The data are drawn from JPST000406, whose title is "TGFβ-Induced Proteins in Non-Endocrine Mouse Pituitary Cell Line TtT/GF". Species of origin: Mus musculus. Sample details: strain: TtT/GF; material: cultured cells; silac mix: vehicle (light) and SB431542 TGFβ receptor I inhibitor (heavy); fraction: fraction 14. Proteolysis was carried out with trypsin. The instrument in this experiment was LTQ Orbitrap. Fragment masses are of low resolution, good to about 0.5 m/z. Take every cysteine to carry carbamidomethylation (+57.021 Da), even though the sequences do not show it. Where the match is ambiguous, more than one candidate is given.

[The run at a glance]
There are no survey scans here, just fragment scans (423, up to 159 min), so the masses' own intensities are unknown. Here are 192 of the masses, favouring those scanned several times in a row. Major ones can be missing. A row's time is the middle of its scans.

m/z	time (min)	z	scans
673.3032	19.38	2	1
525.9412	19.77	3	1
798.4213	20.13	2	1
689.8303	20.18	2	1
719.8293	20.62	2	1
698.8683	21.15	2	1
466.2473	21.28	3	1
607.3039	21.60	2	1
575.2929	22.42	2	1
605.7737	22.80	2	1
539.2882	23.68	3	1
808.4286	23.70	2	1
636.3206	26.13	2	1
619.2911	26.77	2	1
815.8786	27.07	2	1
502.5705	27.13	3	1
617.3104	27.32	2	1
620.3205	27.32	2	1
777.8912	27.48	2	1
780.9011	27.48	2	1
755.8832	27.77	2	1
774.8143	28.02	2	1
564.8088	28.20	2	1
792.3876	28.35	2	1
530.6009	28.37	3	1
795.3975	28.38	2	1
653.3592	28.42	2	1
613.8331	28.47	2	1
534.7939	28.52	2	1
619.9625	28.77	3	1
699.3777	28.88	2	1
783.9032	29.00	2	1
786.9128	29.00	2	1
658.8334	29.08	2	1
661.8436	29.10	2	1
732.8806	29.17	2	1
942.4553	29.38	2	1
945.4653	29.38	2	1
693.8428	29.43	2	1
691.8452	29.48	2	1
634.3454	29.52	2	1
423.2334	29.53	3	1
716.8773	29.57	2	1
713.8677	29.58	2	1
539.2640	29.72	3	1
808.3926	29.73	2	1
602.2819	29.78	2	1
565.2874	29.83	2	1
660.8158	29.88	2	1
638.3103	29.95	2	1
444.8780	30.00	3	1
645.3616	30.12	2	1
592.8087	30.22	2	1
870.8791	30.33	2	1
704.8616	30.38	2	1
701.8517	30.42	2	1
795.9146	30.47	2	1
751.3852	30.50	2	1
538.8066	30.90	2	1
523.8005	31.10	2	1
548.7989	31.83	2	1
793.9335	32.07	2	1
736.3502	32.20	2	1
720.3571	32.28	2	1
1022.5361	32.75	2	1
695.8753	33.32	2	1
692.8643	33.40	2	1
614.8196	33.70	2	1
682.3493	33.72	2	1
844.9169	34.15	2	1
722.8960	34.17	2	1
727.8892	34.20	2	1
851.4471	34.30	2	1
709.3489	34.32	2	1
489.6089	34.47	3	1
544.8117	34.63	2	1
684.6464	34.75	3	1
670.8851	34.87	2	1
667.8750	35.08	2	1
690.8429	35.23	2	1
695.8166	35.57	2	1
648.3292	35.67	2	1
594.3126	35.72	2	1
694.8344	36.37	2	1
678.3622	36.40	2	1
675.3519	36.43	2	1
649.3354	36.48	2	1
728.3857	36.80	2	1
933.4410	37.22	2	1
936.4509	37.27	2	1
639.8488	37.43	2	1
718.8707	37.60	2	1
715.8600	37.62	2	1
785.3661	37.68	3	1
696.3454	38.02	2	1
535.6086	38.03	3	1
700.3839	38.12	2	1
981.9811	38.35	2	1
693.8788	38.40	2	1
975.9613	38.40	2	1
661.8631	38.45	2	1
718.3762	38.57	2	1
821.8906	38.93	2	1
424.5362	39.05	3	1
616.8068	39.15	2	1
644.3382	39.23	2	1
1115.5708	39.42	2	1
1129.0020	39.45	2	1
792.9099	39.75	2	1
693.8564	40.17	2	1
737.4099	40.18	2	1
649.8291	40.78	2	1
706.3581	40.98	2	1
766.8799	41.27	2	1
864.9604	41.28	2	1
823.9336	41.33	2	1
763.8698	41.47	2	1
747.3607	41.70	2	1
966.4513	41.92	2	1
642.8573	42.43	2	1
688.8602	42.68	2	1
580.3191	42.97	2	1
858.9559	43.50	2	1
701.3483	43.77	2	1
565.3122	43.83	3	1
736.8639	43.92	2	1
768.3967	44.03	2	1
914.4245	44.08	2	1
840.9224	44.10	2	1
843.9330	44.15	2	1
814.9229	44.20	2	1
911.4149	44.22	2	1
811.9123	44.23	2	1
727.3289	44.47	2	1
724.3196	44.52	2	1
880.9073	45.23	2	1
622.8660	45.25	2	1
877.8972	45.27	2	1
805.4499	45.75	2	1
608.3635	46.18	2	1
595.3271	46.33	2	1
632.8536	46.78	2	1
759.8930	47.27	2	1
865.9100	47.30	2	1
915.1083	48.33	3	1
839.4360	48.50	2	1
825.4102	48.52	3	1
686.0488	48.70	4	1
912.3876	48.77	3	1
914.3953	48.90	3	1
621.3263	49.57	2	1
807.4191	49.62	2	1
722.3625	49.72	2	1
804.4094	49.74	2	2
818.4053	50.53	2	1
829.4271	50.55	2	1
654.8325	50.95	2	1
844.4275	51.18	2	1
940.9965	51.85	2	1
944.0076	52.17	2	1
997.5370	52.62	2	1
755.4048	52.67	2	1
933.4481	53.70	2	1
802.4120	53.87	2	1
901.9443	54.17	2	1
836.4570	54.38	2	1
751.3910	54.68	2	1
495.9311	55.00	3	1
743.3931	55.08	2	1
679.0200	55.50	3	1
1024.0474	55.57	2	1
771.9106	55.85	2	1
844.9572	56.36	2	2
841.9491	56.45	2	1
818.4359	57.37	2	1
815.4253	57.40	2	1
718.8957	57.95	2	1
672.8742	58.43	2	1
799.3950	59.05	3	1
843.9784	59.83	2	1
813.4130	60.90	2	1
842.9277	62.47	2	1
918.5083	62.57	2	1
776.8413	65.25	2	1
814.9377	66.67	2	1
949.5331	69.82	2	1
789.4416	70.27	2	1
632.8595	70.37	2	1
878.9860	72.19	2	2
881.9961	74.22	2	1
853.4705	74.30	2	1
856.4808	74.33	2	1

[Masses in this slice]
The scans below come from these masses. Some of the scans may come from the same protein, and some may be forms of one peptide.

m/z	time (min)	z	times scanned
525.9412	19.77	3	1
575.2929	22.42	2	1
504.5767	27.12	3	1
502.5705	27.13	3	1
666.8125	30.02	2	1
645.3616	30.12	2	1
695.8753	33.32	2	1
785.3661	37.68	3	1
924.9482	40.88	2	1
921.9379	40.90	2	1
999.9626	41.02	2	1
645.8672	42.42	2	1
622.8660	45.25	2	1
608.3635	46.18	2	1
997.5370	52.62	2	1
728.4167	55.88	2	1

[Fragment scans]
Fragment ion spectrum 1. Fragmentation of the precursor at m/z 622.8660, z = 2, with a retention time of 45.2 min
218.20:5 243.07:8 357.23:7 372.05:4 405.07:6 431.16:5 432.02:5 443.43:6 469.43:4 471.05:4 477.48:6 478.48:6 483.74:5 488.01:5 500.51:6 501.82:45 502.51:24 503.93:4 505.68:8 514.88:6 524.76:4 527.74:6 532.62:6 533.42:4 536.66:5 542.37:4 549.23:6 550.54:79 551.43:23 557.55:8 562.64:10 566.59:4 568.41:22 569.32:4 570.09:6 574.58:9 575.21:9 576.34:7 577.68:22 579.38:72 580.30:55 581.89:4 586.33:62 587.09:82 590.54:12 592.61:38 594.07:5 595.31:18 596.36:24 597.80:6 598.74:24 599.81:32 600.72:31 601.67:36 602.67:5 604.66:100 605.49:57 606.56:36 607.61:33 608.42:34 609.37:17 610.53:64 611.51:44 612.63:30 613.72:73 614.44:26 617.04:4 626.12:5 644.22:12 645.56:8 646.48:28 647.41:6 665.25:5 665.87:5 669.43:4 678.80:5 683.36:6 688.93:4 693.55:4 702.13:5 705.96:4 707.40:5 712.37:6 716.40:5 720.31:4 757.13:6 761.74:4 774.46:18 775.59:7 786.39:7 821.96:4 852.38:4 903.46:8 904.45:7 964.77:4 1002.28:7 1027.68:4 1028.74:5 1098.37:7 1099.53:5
Match: LEEVK[Label:13C(6)]TSALDK[Label:13C(6)] 0.35; IEVEKPFAIAK 0.25
Another sequence also explains some of the peaks.
From: Tyrosine-protein kinase RYK (Ryk, Q01887), if the peptide is right
Peak annotations, taking the likeliest candidate: 774.46 is y7, 501.82 is y9++, 243.07 is b2, 372.05 is b3, 613.72 is precursor-H2O++, 775.59 is y7 iso1

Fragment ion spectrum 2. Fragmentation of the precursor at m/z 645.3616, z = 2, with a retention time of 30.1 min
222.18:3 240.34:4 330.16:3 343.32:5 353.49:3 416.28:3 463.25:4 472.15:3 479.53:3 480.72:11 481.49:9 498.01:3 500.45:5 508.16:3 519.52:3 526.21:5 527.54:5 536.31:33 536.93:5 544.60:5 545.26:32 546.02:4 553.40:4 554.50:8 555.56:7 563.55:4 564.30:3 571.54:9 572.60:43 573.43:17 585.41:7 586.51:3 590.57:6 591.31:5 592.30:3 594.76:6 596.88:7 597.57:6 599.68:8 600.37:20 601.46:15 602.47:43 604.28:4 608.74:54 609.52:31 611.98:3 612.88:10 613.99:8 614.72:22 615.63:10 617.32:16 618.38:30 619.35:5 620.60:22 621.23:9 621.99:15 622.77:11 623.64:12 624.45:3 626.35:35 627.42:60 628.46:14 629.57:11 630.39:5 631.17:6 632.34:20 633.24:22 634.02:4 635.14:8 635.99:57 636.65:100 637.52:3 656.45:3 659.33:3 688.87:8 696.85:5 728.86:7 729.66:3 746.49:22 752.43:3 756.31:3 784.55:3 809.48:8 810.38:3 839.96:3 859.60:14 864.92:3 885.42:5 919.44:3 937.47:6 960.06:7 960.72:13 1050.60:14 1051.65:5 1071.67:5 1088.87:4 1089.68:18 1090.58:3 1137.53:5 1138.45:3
Match: TVETLQHQLSK[Label:13C(6)] 0.99
From: GRIP and coiled-coil domain-containing protein 2 (Gcc2, Q8CHG3)
Peak annotations: 240.34 is y2, 618.38 is y5, 746.49 is y6, 859.60 is y7, 960.72 is y8, 1089.68 is y9, 545.26 is y9++, 330.16 is b3, 809.48 is b7, 937.47 is b8, 1050.60 is b9, 222.18 is y2-H2O, 600.37 is y5-H2O, 1071.67 is y9-H2O, 919.44 is b8-H2O, 636.65 is precursor-H2O++, 619.35 is y5 iso1, 810.38 is b7 iso1, 1051.65 is b9 iso1, 1090.58 is y9 iso1

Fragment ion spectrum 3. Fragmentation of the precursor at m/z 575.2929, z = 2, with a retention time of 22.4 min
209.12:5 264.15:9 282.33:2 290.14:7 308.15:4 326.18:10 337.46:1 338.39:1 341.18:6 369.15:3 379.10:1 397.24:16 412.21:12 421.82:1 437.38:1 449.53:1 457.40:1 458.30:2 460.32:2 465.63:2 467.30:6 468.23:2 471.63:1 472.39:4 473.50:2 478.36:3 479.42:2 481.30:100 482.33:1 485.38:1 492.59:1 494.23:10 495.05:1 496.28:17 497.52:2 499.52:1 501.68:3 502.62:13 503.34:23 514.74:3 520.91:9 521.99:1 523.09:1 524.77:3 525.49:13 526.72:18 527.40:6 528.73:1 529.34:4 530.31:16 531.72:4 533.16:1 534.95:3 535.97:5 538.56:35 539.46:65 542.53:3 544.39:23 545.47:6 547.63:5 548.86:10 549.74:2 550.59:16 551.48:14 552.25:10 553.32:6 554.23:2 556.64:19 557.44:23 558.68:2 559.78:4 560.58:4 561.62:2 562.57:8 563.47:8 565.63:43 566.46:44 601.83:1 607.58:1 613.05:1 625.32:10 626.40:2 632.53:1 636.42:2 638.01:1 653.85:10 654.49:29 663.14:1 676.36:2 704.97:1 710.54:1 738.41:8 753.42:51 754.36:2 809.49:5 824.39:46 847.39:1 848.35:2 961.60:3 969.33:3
Match: STHAVELACR[Label:13C(6)] 0.99
From: Ataxin-10 (Atxn10, P28658)
Peak annotations: 341.18 is y2, 412.21 is y3, 525.49 is y4, 654.49 is y5, 753.42 is y6, 824.39 is y7, 961.60 is y8, 481.30 is y8++, 326.18 is b3, 397.24 is b4, 496.28 is b5, 625.32 is b6, 738.41 is b7, 809.49 is b8, 969.33 is b9, 308.15 is b3-H2O, 478.36 is b5-H2O, 369.15 is a4, 566.46 is precursor-H2O++, 626.40 is b6 iso1, 754.36 is y6 iso1

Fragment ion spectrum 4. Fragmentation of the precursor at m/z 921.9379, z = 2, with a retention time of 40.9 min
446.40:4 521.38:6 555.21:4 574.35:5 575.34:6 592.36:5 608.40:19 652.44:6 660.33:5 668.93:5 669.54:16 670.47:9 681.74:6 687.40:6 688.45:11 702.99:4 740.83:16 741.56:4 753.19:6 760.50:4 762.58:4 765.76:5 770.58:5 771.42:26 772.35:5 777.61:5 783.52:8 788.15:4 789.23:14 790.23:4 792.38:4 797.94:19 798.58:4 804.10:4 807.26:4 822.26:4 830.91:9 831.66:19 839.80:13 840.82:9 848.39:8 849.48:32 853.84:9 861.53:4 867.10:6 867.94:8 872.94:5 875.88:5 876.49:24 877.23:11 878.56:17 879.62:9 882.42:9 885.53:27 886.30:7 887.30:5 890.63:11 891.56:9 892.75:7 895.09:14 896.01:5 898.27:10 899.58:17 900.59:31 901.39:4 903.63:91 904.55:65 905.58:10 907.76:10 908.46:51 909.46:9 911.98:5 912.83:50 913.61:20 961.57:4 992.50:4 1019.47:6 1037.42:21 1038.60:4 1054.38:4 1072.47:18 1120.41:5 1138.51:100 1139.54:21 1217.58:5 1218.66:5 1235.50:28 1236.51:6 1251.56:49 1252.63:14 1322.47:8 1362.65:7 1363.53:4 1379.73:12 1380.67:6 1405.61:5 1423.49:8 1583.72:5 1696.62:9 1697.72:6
Match: FTNTQITEHYSTCIK 0.99
From: Condensin complex subunit 2 (Ncaph, Q8C156)
Peak annotations: 521.38 is y4, 608.40 is y5, 771.42 is y6, 908.46 is y7, 1037.42 is y8, 1138.51 is y9, 1251.56 is y10, 1379.73 is y11, 740.83 is y12++, 797.94 is y13++, 848.39 is y14++, 592.36 is b5, 1072.47 is b9, 1235.50 is b10, 1322.47 is b11, 1423.49 is b12, 1583.72 is b13, 1696.62 is b14, 1019.47 is y8-H2O, 1120.41 is y9-H2O, 1362.65 is y11-NH3, 574.35 is b5-H2O, 575.34 is b5-NH3, 687.40 is b6-H2O, 688.45 is b6-NH3, 1054.38 is b9-H2O, 1217.58 is b10-H2O, 1405.61 is b12-H2O, 912.83 is precursor-H2O++, 772.35 is y6 iso1, 909.46 is y7 iso1, 1038.60 is y8 iso1, 1139.54 is y9 iso1, 1236.51 is b10 iso1, 1252.63 is y10 iso1, 1363.53 is y11-NH3 iso1, 1380.67 is y11 iso1, 1697.72 is b14 iso1

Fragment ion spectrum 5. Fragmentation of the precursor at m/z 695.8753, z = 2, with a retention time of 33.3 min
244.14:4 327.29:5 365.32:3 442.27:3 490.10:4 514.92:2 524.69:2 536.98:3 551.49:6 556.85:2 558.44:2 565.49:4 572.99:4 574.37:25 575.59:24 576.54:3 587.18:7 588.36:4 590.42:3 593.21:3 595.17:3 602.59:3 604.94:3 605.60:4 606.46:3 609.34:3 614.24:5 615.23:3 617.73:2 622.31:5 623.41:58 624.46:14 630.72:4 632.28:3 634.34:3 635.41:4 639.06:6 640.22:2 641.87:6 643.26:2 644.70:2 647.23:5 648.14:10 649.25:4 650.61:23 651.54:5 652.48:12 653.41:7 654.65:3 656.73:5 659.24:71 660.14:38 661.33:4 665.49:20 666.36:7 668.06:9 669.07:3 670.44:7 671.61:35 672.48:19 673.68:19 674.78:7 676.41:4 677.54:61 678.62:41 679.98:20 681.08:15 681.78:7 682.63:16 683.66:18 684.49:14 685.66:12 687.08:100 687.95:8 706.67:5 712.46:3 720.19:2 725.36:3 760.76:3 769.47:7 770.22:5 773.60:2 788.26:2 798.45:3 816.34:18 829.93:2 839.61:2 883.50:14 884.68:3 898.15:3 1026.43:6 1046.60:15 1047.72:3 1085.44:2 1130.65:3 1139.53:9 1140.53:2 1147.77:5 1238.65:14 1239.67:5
Match: NETYNGHPLLVK[Label:13C(6)] 0.99
From: THO complex subunit 2 (Thoc2, B1AZI6)
Peak annotations: 365.32 is y3, 712.46 is y6, 769.47 is y7, 883.50 is y8, 1046.60 is y9, 574.37 is y10++, 244.14 is b2, 622.31 is b5, 816.34 is b7, 1026.43 is b9, 1139.53 is b10, 1238.65 is b11, 558.44 is y5-NH3, 1130.65 is y10-NH3, 490.10 is b4-H2O, 687.08 is precursor-H2O++, 884.68 is y8 iso1, 1047.72 is y9 iso1, 1140.53 is b10 iso1, 1239.67 is b11 iso1

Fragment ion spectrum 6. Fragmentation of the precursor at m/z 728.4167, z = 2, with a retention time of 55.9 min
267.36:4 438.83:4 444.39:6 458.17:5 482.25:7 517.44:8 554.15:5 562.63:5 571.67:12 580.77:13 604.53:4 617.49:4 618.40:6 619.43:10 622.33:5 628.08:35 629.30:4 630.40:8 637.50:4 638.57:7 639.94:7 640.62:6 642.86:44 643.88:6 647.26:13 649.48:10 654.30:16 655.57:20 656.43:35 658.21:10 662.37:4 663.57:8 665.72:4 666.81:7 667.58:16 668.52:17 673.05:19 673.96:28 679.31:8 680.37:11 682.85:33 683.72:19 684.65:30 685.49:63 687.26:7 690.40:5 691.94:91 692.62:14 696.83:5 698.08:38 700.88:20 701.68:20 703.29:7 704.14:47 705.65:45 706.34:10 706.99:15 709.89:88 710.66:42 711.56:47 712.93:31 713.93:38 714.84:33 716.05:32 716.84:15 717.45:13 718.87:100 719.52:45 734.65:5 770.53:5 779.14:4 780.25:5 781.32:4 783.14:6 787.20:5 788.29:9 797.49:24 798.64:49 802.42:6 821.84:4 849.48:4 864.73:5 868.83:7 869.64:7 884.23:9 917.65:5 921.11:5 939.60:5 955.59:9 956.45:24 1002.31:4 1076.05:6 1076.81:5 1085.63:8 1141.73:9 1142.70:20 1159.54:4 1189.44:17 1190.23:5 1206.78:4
Match: SLLGESAPALHLNK[Label:13C(6)] 0.99
From: Arf-GAP domain and FG repeat-containing protein 1 (Agfg1, Q8K2K6)
Peak annotations: 267.36 is y2, 517.44 is y4, 798.64 is y7, 869.64 is y8, 956.45 is y9, 1085.63 is y10, 1142.70 is y11, 658.21 is b7, 482.25 is b5-H2O, 719.52 is precursor-H2O++

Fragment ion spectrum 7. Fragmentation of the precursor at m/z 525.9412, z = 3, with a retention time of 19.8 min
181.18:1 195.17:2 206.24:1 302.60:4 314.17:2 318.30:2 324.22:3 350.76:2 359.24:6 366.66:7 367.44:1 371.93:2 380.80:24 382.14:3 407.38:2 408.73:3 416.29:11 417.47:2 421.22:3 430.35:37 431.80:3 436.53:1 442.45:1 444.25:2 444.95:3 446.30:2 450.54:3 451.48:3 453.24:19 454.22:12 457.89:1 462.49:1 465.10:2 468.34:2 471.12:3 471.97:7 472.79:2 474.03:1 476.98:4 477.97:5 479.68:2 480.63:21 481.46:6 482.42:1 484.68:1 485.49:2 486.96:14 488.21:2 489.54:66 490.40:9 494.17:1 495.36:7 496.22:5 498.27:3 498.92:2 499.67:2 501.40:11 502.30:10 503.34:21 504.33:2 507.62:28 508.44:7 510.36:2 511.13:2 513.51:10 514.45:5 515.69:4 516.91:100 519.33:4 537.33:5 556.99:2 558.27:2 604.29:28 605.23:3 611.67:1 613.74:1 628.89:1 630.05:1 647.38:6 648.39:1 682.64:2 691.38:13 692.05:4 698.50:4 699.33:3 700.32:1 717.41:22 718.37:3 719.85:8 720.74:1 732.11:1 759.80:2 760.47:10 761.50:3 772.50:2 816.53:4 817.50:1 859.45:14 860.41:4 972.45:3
Match: HGHEGEIVITGQHR[Label:13C(6)] 0.99
From: Activating signal cointegrator 1 complex subunit 1 (Ascc1, Q9D8Z1)
Peak annotations: 446.30 is y3, 503.34 is y4, 604.29 is y5, 717.41 is y6, 816.53 is y7, 691.38 is y12++, 480.63 is y13+++, 647.38 is b6, 760.47 is b7, 380.80 is b7++, 859.45 is b8, 430.35 is b8++, 972.45 is b9, 486.96 is b9++, 537.33 is b10++, 698.50 is b13++, 504.33 is y4 iso1, 605.23 is y5 iso1, 648.39 is b6 iso1, 718.37 is y6 iso1, 761.50 is b7 iso1, 817.50 is y7 iso1, 860.41 is b8 iso1

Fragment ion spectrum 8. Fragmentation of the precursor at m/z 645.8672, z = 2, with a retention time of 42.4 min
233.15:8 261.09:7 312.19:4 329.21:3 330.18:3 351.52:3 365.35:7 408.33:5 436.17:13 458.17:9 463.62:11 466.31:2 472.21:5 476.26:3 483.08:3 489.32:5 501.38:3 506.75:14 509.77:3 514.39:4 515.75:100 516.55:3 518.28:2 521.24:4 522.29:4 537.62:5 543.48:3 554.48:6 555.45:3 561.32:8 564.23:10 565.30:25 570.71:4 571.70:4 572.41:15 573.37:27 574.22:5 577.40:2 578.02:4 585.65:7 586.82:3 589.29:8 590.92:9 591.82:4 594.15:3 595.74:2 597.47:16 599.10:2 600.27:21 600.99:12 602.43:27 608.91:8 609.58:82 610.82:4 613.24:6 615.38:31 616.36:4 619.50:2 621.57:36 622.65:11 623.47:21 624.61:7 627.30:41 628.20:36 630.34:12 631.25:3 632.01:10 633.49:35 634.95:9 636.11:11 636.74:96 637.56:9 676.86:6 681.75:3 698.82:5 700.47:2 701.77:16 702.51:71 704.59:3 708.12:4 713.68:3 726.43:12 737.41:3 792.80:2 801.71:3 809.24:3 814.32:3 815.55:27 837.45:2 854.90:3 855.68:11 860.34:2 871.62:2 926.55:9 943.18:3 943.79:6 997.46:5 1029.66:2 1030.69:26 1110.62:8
Match: FLSQIHEAALR[Label:13C(6)] 0.99
From: Myoferlin (Myof, Q69ZN7)
Peak annotations: 365.35 is y3, 436.17 is y4, 565.30 is y5, 702.51 is y6, 815.55 is y7, 1030.69 is y9, 515.75 is y9++, 261.09 is b2, 476.26 is b4, 589.29 is b5, 726.43 is b6, 855.68 is b7, 926.55 is b8, 997.46 is b9, 1110.62 is b10, 330.18 is b3-H2O, 458.17 is b4-H2O, 837.45 is b7-H2O, 233.15 is a2, 572.41 is b5-NH3 or y10++, 636.74 is precursor-H2O++

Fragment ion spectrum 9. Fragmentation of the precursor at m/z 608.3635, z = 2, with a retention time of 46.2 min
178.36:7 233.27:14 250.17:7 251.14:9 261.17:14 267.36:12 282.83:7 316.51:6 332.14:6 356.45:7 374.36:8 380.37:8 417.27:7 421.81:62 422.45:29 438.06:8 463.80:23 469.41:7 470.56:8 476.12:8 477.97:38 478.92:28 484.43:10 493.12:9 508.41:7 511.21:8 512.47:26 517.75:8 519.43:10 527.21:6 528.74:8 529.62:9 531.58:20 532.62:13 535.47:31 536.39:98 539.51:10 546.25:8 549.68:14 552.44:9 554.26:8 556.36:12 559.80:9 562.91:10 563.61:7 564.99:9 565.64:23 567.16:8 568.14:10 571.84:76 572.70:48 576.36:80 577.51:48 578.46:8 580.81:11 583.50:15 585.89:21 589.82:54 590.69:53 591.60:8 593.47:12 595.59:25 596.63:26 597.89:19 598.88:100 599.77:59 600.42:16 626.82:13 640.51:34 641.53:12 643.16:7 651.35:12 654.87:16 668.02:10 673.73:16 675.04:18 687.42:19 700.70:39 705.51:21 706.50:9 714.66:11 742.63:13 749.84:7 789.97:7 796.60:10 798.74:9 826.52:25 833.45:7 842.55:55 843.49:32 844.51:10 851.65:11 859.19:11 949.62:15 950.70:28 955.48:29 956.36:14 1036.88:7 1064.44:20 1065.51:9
Match: FLLHEPIVNK[Label:13C(6)] 0.99
From: Pescadillo homolog (Pes1, Q9EQ61)
Peak annotations: 267.36 is y2, 576.36 is y5, 705.51 is y6, 842.55 is y7, 421.81 is y7++, 955.48 is y8, 261.17 is b2, 374.36 is b3, 511.21 is b4, 640.51 is b5, 949.62 is b8, 250.17 is y2-NH3, 687.42 is y6-H2O, 233.27 is a2, 598.88 is precursor-H2O++, 641.53 is b5 iso1, 706.50 is y6 iso1, 843.49 is y7 iso1, 956.36 is y8 iso1

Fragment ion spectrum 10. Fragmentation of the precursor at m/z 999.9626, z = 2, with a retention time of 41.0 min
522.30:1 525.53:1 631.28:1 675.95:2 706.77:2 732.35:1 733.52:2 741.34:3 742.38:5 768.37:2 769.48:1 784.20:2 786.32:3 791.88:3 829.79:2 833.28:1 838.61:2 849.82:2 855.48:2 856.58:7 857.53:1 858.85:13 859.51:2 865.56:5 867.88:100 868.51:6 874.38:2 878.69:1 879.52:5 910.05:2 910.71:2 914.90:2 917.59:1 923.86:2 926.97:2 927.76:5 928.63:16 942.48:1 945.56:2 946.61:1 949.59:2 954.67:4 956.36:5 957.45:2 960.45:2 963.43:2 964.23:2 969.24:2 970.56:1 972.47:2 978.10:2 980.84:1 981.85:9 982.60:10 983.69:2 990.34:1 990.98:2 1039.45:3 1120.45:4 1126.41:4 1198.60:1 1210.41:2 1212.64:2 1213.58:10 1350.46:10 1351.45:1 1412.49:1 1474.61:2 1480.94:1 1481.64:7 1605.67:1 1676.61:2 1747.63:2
Match: TYPGVMHSSCPQEMAAVK[Label:13C(6)] 0.99
From: Acyl-protein thioesterase 2 (Lypla2, Q9WTL7)
Peak annotations: 879.52 is y8, 1039.45 is y9, 1126.41 is y10, 1213.58 is y11, 1350.46 is y12, 1481.64 is y13, 741.34 is y13++, 867.88 is y16++, 786.32 is b7, 1120.45 is b10, 1474.61 is b13, 1676.61 is b15, 858.85 is y16-H2O++, 768.37 is b7-H2O, 855.48 is b8-H2O, 769.48 is b7-H2O iso1, 1351.45 is y12 iso1

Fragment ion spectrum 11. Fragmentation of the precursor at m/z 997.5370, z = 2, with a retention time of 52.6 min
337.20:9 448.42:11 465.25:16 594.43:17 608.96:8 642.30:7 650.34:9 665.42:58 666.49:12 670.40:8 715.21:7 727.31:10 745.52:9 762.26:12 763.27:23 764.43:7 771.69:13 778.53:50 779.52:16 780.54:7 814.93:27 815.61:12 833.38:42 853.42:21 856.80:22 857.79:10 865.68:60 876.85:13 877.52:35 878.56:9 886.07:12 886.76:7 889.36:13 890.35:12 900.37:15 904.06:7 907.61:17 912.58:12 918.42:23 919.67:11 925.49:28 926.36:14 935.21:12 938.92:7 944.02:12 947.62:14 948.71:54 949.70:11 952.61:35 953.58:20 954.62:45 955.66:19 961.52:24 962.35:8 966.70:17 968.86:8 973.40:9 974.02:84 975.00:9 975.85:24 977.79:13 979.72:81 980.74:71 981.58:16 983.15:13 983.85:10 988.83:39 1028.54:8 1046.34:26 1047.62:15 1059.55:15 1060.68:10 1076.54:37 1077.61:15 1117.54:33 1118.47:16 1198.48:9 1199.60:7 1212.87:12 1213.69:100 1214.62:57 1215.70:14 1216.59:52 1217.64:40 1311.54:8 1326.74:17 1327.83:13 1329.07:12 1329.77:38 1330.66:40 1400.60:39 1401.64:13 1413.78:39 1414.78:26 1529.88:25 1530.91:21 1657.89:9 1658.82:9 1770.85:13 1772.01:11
Match: TYTSQSIHQAVIAEQLAK[Label:13C(6)] 0.99
From: Conserved oligomeric Golgi complex subunit 5 (Cog5, Q8C0L8)
Peak annotations: 337.20 is y3, 465.25 is y4, 594.43 is y5, 665.42 is y6, 778.53 is y7, 877.52 is y8, 948.71 is y9, 1076.54 is y10, 1213.69 is y11, 1326.74 is y12, 1413.78 is y13, 771.69 is y14++, 814.93 is y15++, 865.68 is y16++, 918.42 is b8, 1046.34 is b9, 1117.54 is b10, 1216.59 is b11, 608.96 is b11++, 1329.77 is b12, 1400.60 is b13, 1529.88 is b14, 1657.89 is b15, 1770.85 is b16, 886.07 is b16++, 650.34 is b6-H2O, 763.27 is b7-H2O, 900.37 is b8-H2O, 1028.54 is b9-H2O, 988.83 is precursor-H2O++, 666.49 is y6 iso1, 779.52 is y7 iso1, 878.56 is y8 iso1, 949.70 is y9 iso1, 1077.61 is y10 iso1, 1118.47 is b10 iso1, 1214.62 is y11 iso1, 1217.64 is b11 iso1, 1327.83 is y12 iso1, 1401.64 is b13 iso1, 1414.78 is y13 iso1, 1530.91 is b14 iso1, 1658.82 is b15 iso1, 1772.01 is b16 iso1

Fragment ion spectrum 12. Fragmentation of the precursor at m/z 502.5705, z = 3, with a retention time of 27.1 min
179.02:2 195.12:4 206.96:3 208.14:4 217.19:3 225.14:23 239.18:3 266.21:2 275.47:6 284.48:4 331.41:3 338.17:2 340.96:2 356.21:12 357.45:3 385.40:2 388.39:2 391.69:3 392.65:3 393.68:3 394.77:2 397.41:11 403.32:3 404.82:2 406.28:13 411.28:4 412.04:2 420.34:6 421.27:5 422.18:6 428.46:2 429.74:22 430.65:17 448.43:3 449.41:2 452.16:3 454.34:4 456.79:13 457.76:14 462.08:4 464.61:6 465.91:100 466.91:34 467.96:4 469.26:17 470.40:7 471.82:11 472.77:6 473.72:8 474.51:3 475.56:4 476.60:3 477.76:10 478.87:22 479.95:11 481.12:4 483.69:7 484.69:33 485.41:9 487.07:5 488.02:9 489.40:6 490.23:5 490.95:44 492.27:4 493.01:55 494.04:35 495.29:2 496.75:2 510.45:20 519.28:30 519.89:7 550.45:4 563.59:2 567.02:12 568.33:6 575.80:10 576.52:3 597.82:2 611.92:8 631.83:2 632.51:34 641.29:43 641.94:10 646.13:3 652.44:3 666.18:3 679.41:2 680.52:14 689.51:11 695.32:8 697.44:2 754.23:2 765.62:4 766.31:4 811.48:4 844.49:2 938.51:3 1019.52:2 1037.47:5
Match: SHMIPENEFHHK 0.99
From: THO complex subunit 2 (Thoc2, B1AZI6)
Peak annotations: 568.33 is y4, 697.44 is y5, 811.48 is y6, 406.28 is y6++, 1037.47 is y8, 519.28 is y8++, 575.80 is y9++, 641.29 is y10++, 225.14 is b2, 356.21 is b3, 469.26 is b4, 695.32 is b6, 938.51 is b8, 680.52 is b11++, 397.41 is y6-H2O++, 510.45 is y8-H2O++, 567.02 is y9-H2O++, 632.51 is y10-H2O++, 338.17 is b3-H2O, 470.40 is b4 iso1

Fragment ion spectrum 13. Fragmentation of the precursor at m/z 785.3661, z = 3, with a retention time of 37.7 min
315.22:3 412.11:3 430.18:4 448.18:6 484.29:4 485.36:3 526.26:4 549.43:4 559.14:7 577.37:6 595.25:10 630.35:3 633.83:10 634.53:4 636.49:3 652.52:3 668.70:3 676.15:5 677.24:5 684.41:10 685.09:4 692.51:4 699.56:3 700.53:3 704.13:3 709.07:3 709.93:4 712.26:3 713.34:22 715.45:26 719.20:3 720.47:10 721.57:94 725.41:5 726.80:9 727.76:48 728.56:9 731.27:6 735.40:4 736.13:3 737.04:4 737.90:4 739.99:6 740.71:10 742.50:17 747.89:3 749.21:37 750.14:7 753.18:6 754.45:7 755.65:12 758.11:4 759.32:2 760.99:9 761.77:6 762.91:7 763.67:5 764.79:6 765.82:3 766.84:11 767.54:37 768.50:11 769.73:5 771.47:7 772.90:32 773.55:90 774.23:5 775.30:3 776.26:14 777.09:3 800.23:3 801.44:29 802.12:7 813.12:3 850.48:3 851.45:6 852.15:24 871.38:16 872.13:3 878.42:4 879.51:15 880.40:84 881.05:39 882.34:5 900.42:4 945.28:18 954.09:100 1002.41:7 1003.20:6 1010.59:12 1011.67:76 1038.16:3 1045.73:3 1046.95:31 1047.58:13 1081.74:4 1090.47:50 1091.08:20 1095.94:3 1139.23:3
Match: SSSADFGTFSTSQSHQTASTVSK[Label:13C(6)] 0.99
From: Arf-GAP domain and FG repeat-containing protein 1 (Agfg1, Q8K2K6)
Peak annotations: 633.83 is y12++, 684.41 is y13++, 801.44 is y15++, 852.15 is y16++, 880.40 is y17++, 954.09 is y18++, 1011.67 is y19++, 1046.95 is y20++, 1090.47 is y21++, 448.18 is b5, 595.25 is b6, 753.18 is b8, 900.42 is b9, 727.76 is y14++ or y21+++

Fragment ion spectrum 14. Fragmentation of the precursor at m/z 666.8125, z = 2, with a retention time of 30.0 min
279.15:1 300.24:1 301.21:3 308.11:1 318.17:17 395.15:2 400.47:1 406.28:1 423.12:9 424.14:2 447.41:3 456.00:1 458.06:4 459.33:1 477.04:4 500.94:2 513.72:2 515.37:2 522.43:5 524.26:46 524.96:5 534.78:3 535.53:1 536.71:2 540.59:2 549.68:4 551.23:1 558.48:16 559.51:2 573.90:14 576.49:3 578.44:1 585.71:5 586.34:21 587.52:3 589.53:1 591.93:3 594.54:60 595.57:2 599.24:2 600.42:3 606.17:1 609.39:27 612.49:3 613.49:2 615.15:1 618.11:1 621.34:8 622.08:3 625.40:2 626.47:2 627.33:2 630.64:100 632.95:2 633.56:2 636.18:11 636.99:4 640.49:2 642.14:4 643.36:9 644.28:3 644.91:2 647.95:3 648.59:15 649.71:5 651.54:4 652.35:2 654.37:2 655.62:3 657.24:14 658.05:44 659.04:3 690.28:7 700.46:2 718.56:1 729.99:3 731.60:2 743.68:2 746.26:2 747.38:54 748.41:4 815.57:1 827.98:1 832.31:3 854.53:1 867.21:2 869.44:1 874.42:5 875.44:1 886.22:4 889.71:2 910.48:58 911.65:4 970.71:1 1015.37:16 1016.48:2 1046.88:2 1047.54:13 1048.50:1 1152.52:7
Match: DAVHYGGWEHR[Label:13C(6)] 0.99
From: Neutral alpha-glucosidase AB (Ganab, Q8BHN3)
Peak annotations: 318.17 is y2, 447.41 is y3, 690.28 is y5, 747.38 is y6, 910.48 is y7, 1047.54 is y8, 524.26 is y8++, 573.90 is y9++, 609.39 is y10++, 423.12 is b4, 586.34 is b5, 643.36 is b6, 1015.37 is b9, 1152.52 is b10, 301.21 is y2-NH3, 395.15 is a4, 658.05 is precursor-H2O++, 424.14 is b4 iso1, 587.52 is b5 iso1, 644.28 is b6 iso1, 748.41 is y6 iso1, 911.65 is y7 iso1, 1016.48 is b9 iso1, 1048.50 is y8 iso1

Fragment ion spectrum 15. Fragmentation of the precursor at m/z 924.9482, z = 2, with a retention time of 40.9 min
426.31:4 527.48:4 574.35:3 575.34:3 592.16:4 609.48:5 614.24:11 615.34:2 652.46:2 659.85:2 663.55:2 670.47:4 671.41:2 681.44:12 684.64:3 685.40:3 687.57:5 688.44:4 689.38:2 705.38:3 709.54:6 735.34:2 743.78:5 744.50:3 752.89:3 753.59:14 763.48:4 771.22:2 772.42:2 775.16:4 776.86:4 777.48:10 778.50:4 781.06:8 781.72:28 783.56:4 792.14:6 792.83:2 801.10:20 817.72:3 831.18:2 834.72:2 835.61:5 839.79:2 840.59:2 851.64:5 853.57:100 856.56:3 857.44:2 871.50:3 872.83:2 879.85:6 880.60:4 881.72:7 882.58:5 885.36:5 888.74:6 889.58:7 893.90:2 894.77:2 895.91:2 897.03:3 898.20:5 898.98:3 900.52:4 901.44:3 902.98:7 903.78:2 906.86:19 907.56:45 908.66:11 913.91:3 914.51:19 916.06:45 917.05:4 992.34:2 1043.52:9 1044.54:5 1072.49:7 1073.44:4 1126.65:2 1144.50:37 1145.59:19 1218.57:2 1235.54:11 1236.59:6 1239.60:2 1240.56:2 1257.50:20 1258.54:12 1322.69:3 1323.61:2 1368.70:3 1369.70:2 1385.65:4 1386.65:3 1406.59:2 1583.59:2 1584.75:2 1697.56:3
Compared with scan 4, this peptide measures about 6.02 Da heavier. Recurring here: that scan's b5, b9, b10 and b11. Moved by the same mass: that scan's y5 to 614.24, y6 to 777.48, y7 to 914.51, y8 to 1043.52, y9 to 1144.50.
Match: FTNTQITEHYSTCIK[Label:13C(6)] 0.99
From: Condensin complex subunit 2 (Ncaph, Q8C156)
Peak annotations: 426.31 is y3, 614.24 is y5, 777.48 is y6, 914.51 is y7, 1043.52 is y8, 1144.50 is y9, 1257.50 is y10, 1385.65 is y11, 801.10 is y13++, 592.16 is b5, 705.38 is b6, 1072.49 is b9, 1235.54 is b10, 1322.69 is b11, 1239.60 is y10-H2O, 1368.70 is y11-NH3, 574.35 is b5-H2O, 1218.57 is b10-NH3, 1406.59 is b12-NH3, 916.06 is precursor-H2O++, 615.34 is y5 iso1, 778.50 is y6 iso1, 1073.44 is b9 iso1, 1145.59 is y9 iso1, 1236.59 is b10 iso1, 1258.54 is y10 iso1, 1323.61 is b11 iso1, 1369.70 is y11-NH3 iso1, 1386.65 is y11 iso1

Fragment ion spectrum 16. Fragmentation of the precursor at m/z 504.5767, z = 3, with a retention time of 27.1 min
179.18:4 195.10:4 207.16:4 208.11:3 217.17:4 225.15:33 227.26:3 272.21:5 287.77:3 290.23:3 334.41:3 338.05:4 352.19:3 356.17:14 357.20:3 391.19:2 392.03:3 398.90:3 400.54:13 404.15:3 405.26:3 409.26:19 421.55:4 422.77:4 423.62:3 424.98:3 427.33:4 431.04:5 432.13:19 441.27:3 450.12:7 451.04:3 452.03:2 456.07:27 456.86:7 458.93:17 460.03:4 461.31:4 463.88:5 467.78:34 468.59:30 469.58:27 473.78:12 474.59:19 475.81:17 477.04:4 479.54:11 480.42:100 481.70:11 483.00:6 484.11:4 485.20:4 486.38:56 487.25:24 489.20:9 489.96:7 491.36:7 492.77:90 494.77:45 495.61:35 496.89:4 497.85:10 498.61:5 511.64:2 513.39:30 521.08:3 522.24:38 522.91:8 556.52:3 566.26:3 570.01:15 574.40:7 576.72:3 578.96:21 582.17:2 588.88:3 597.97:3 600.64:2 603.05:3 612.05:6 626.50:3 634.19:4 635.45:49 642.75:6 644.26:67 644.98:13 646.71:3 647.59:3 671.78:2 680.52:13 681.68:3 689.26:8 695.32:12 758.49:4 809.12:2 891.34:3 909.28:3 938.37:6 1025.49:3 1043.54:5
Compared with scan 12, the neutral mass is about 6.02 Da heavier. Shared peaks include that scan's b2, b3, b6, b8 and b11++. Moved by the same mass, divided by the ion's charge: scan 12's y4 to 574.40, y8 to 1043.54, y8++ to 522.24, y9++ to 578.96, y10++ to 644.26.
Match: SHMIPENEFHHK[Label:13C(6)] 0.99
From: THO complex subunit 2 (Thoc2, B1AZI6)
Peak annotations: 290.23 is y2, 427.33 is y3, 574.40 is y4, 473.78 is y7++, 1043.54 is y8, 522.24 is y8++, 578.96 is y9++, 644.26 is y10++, 225.15 is b2, 356.17 is b3, 566.26 is b5, 695.32 is b6, 938.37 is b8, 680.52 is b11++, 570.01 is y9-H2O++, 409.26 is y6++ or y3-H2O, 357.20 is b3 iso1

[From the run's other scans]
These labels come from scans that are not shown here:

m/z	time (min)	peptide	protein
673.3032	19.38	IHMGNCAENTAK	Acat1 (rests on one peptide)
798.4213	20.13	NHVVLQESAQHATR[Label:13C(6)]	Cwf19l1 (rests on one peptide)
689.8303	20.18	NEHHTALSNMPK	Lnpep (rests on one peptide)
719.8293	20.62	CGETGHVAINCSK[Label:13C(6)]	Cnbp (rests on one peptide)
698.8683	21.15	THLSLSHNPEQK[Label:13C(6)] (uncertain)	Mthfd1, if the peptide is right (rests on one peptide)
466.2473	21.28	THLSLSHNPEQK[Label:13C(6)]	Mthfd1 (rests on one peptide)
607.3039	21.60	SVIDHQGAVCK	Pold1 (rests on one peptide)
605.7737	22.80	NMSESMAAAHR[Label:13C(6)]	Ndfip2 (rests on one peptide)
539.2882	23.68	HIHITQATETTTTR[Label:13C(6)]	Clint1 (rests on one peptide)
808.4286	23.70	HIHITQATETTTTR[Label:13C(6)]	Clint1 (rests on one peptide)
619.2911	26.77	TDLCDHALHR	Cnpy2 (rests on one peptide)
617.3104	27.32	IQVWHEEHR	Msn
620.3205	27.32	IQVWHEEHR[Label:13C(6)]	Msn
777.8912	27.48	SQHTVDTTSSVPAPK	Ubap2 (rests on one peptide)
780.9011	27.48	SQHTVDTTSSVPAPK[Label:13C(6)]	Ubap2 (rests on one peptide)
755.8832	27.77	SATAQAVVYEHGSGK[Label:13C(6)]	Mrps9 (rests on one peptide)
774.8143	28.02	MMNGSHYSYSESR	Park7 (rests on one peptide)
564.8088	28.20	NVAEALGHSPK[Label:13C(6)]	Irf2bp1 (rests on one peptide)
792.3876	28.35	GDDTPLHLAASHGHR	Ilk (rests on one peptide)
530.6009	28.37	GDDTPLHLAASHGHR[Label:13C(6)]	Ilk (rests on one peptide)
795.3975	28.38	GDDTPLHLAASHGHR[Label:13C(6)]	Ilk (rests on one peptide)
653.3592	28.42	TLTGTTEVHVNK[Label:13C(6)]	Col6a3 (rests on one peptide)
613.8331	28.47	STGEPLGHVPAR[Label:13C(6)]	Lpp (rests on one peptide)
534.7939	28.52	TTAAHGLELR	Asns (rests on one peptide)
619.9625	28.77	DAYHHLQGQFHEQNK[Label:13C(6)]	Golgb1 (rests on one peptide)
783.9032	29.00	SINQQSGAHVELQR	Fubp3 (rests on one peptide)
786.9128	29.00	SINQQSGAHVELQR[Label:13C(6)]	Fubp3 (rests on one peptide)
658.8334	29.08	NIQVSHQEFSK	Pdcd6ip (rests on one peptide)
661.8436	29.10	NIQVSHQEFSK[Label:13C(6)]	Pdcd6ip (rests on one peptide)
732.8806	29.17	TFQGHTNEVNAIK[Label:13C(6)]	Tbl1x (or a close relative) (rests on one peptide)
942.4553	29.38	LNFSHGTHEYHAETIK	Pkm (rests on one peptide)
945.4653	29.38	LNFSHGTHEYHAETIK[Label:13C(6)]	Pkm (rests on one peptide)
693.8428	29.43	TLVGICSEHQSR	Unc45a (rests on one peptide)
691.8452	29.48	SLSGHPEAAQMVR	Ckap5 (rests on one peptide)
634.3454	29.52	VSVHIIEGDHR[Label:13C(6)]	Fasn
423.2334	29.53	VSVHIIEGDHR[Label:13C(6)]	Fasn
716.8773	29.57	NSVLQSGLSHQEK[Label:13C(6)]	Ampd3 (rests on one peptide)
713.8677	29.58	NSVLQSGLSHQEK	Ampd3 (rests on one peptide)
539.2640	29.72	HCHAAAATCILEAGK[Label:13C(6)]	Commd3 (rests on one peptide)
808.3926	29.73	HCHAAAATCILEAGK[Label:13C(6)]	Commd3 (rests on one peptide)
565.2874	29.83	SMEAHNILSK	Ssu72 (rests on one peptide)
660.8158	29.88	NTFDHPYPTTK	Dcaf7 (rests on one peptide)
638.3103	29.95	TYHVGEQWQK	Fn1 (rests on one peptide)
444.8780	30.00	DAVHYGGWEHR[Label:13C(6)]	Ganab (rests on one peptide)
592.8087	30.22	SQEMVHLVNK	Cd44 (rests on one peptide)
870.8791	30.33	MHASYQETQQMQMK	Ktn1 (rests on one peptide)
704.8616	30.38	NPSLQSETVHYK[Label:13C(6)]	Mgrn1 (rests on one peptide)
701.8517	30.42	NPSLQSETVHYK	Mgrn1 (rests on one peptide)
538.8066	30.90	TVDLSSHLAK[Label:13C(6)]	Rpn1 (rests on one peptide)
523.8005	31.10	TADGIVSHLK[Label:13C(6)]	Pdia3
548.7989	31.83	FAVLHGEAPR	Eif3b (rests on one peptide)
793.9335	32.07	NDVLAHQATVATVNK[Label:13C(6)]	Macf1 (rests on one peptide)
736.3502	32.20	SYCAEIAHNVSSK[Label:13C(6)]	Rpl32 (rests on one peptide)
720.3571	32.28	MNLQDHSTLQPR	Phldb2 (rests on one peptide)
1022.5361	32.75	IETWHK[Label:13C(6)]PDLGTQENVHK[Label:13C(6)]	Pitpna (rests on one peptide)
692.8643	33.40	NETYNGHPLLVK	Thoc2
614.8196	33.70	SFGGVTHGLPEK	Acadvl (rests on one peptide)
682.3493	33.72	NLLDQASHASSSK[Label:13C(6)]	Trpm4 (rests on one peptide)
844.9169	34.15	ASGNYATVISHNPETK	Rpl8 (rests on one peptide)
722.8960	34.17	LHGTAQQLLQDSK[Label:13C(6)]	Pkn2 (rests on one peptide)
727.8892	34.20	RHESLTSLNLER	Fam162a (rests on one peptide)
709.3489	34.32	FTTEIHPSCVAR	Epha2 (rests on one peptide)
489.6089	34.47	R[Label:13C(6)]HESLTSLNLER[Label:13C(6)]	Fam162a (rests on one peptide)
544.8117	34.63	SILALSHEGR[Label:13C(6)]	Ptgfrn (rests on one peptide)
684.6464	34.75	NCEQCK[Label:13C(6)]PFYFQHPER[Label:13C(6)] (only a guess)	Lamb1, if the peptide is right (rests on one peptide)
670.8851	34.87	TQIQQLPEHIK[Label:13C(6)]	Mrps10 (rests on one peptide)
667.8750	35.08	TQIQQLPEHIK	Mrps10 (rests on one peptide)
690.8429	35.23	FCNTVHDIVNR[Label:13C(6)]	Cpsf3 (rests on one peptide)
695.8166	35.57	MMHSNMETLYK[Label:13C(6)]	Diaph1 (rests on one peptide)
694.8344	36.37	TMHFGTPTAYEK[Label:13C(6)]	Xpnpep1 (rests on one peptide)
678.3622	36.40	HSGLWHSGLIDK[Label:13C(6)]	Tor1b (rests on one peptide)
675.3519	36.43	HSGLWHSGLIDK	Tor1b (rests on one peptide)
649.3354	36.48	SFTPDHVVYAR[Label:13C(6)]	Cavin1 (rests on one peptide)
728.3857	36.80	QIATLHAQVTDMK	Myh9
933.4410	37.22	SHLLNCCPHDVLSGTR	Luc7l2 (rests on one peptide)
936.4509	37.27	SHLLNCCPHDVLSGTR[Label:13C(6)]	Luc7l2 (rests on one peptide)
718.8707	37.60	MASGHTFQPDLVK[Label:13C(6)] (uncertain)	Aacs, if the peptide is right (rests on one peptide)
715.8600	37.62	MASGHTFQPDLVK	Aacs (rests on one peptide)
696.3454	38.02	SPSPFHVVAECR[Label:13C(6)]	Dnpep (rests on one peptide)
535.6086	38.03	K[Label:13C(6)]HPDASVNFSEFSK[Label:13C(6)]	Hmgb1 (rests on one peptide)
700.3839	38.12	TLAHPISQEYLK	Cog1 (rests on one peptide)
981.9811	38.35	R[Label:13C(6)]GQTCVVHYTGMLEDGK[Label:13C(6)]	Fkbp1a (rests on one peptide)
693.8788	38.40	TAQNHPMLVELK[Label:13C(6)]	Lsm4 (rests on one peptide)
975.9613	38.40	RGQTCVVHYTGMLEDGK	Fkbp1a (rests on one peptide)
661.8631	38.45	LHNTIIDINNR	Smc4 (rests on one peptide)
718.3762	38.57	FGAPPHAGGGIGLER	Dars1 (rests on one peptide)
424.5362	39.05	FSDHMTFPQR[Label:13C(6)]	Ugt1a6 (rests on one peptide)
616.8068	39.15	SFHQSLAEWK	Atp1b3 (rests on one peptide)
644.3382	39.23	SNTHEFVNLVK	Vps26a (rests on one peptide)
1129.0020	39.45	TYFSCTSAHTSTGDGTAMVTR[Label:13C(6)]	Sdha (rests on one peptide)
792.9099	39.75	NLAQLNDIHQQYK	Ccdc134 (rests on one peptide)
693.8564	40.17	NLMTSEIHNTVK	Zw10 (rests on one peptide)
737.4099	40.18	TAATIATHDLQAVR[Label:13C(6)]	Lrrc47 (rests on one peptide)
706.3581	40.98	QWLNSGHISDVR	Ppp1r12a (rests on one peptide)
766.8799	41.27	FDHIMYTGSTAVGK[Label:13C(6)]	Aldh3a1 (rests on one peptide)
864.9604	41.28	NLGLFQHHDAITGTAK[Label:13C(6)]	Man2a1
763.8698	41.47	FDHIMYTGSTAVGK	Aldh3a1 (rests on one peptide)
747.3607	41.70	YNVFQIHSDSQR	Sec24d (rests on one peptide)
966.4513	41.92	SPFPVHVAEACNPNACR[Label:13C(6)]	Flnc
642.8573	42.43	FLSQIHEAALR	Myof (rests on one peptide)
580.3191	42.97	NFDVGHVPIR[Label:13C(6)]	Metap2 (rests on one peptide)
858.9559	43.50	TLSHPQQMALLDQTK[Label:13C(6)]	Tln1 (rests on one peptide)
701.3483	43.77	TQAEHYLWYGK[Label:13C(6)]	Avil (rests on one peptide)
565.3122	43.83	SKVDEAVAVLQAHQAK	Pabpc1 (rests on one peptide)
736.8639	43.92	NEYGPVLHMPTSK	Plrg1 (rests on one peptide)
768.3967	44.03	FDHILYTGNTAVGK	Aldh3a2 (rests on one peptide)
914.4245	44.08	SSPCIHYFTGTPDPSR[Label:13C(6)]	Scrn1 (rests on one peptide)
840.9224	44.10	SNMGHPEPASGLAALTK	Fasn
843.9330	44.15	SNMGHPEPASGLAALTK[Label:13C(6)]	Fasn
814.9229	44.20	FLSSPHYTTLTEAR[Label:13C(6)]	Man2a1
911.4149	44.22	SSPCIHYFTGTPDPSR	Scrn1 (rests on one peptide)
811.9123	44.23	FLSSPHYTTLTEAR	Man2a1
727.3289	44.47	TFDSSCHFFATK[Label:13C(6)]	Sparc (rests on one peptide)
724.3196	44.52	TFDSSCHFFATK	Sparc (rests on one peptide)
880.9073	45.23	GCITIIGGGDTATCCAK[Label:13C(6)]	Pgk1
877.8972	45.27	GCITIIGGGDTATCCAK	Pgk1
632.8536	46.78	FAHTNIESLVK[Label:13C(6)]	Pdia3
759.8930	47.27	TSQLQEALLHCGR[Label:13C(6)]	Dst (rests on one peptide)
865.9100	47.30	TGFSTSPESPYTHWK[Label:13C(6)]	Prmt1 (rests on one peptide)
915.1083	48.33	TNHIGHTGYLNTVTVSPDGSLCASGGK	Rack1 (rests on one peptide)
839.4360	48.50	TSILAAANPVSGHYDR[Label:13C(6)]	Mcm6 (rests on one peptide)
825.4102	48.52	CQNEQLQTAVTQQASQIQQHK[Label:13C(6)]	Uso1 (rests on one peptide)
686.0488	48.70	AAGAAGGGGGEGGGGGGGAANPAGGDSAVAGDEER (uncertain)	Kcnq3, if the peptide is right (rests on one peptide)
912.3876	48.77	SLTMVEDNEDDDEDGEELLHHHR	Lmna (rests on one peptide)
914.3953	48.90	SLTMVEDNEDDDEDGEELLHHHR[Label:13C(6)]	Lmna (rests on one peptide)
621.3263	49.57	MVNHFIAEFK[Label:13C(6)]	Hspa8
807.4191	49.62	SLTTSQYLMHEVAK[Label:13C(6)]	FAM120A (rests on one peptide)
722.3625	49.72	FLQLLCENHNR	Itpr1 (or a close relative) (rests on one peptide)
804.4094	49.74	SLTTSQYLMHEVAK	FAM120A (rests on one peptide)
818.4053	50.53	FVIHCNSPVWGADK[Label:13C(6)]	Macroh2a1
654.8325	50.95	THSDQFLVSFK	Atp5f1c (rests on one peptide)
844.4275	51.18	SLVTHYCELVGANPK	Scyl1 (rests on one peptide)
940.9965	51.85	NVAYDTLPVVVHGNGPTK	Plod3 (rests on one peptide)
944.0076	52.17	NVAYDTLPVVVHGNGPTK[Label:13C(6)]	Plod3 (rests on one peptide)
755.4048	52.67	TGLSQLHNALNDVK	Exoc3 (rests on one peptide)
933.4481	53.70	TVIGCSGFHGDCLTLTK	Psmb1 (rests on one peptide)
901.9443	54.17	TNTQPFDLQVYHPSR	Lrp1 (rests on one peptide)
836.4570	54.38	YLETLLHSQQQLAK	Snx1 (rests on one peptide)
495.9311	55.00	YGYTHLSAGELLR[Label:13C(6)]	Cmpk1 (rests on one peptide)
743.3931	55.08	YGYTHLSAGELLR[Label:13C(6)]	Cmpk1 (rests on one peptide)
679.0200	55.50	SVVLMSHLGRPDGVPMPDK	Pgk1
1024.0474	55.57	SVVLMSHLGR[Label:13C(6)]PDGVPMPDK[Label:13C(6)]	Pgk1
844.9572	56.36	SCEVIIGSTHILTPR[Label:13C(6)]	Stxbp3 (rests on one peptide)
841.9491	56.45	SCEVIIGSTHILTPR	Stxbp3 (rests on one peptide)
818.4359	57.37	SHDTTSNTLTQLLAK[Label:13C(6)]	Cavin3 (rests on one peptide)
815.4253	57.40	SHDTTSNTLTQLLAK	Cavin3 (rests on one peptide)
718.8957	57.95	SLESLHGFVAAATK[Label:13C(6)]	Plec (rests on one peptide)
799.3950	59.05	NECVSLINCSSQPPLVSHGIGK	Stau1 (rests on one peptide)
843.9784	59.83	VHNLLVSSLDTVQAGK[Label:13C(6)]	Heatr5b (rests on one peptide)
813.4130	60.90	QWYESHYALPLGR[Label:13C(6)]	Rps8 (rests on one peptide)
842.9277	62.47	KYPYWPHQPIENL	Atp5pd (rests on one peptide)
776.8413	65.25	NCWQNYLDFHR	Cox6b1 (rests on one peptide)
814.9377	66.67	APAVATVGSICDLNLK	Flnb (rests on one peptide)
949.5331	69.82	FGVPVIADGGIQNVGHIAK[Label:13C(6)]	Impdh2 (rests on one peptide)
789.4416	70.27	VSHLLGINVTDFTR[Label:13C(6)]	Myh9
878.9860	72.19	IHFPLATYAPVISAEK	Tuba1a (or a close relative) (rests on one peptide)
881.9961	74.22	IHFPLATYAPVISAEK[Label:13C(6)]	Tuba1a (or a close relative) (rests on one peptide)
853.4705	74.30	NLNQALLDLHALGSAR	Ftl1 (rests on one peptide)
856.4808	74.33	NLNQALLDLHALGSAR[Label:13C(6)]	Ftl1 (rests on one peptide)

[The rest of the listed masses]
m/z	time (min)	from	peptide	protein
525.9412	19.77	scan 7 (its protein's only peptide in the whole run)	HGHEGEIVITGQHR[Label:13C(6)]	Ascc1 (rests on one peptide)
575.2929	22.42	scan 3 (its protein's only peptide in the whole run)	STHAVELACR[Label:13C(6)]	Atxn10 (rests on one peptide)
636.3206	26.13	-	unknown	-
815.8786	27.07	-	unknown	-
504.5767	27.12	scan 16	SHMIPENEFHHK[Label:13C(6)]	Thoc2
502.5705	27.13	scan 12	SHMIPENEFHHK	Thoc2
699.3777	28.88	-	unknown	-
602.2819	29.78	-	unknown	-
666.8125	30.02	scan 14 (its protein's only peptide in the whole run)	DAVHYGGWEHR[Label:13C(6)]	Ganab (rests on one peptide)
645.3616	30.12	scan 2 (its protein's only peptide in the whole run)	TVETLQHQLSK[Label:13C(6)]	Gcc2 (rests on one peptide)
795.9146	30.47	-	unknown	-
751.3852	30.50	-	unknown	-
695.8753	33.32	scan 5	NETYNGHPLLVK[Label:13C(6)]	Thoc2
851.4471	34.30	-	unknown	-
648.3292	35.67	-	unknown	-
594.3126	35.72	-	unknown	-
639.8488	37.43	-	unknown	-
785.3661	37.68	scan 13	SSSADFGTFSTSQSHQTASTVSK[Label:13C(6)]	Agfg1
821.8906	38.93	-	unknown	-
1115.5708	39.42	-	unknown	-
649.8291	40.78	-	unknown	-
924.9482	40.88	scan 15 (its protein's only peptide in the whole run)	FTNTQITEHYSTCIK[Label:13C(6)]	Ncaph (rests on one peptide)
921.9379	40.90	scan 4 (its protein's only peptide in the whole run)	FTNTQITEHYSTCIK	Ncaph (rests on one peptide)
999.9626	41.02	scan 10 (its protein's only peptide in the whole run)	TYPGVMHSSCPQEMAAVK[Label:13C(6)]	Lypla2 (rests on one peptide)
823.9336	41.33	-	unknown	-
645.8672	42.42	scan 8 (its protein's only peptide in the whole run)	FLSQIHEAALR[Label:13C(6)]	Myof (rests on one peptide)
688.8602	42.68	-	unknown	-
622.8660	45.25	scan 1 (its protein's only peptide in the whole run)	LEEVK[Label:13C(6)]TSALDK[Label:13C(6)] (only a guess)	Ryk, if the peptide is right (rests on one peptide)
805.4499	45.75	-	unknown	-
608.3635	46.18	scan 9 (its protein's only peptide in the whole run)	FLLHEPIVNK[Label:13C(6)]	Pes1 (rests on one peptide)
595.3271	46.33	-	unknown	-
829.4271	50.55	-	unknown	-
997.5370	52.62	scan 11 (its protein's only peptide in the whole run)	TYTSQSIHQAVIAEQLAK[Label:13C(6)]	Cog5 (rests on one peptide)
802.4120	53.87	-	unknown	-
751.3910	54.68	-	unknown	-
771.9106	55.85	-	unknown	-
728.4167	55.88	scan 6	SLLGESAPALHLNK[Label:13C(6)]	Agfg1
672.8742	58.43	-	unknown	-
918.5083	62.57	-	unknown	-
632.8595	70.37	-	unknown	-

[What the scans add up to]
- Scans 5, 12 and 16: 2 peptides of THO complex subunit 2 (Thoc2, B1AZI6). These scans cover residues 529-540 and 1178-1189 of its 1594 residues.
- Scans 6 and 13: 2 peptides of Arf-GAP domain and FG repeat-containing protein 1 (Agfg1, Q8K2K6). These scans cover residues 162-175 and 291-313 of its 561 residues.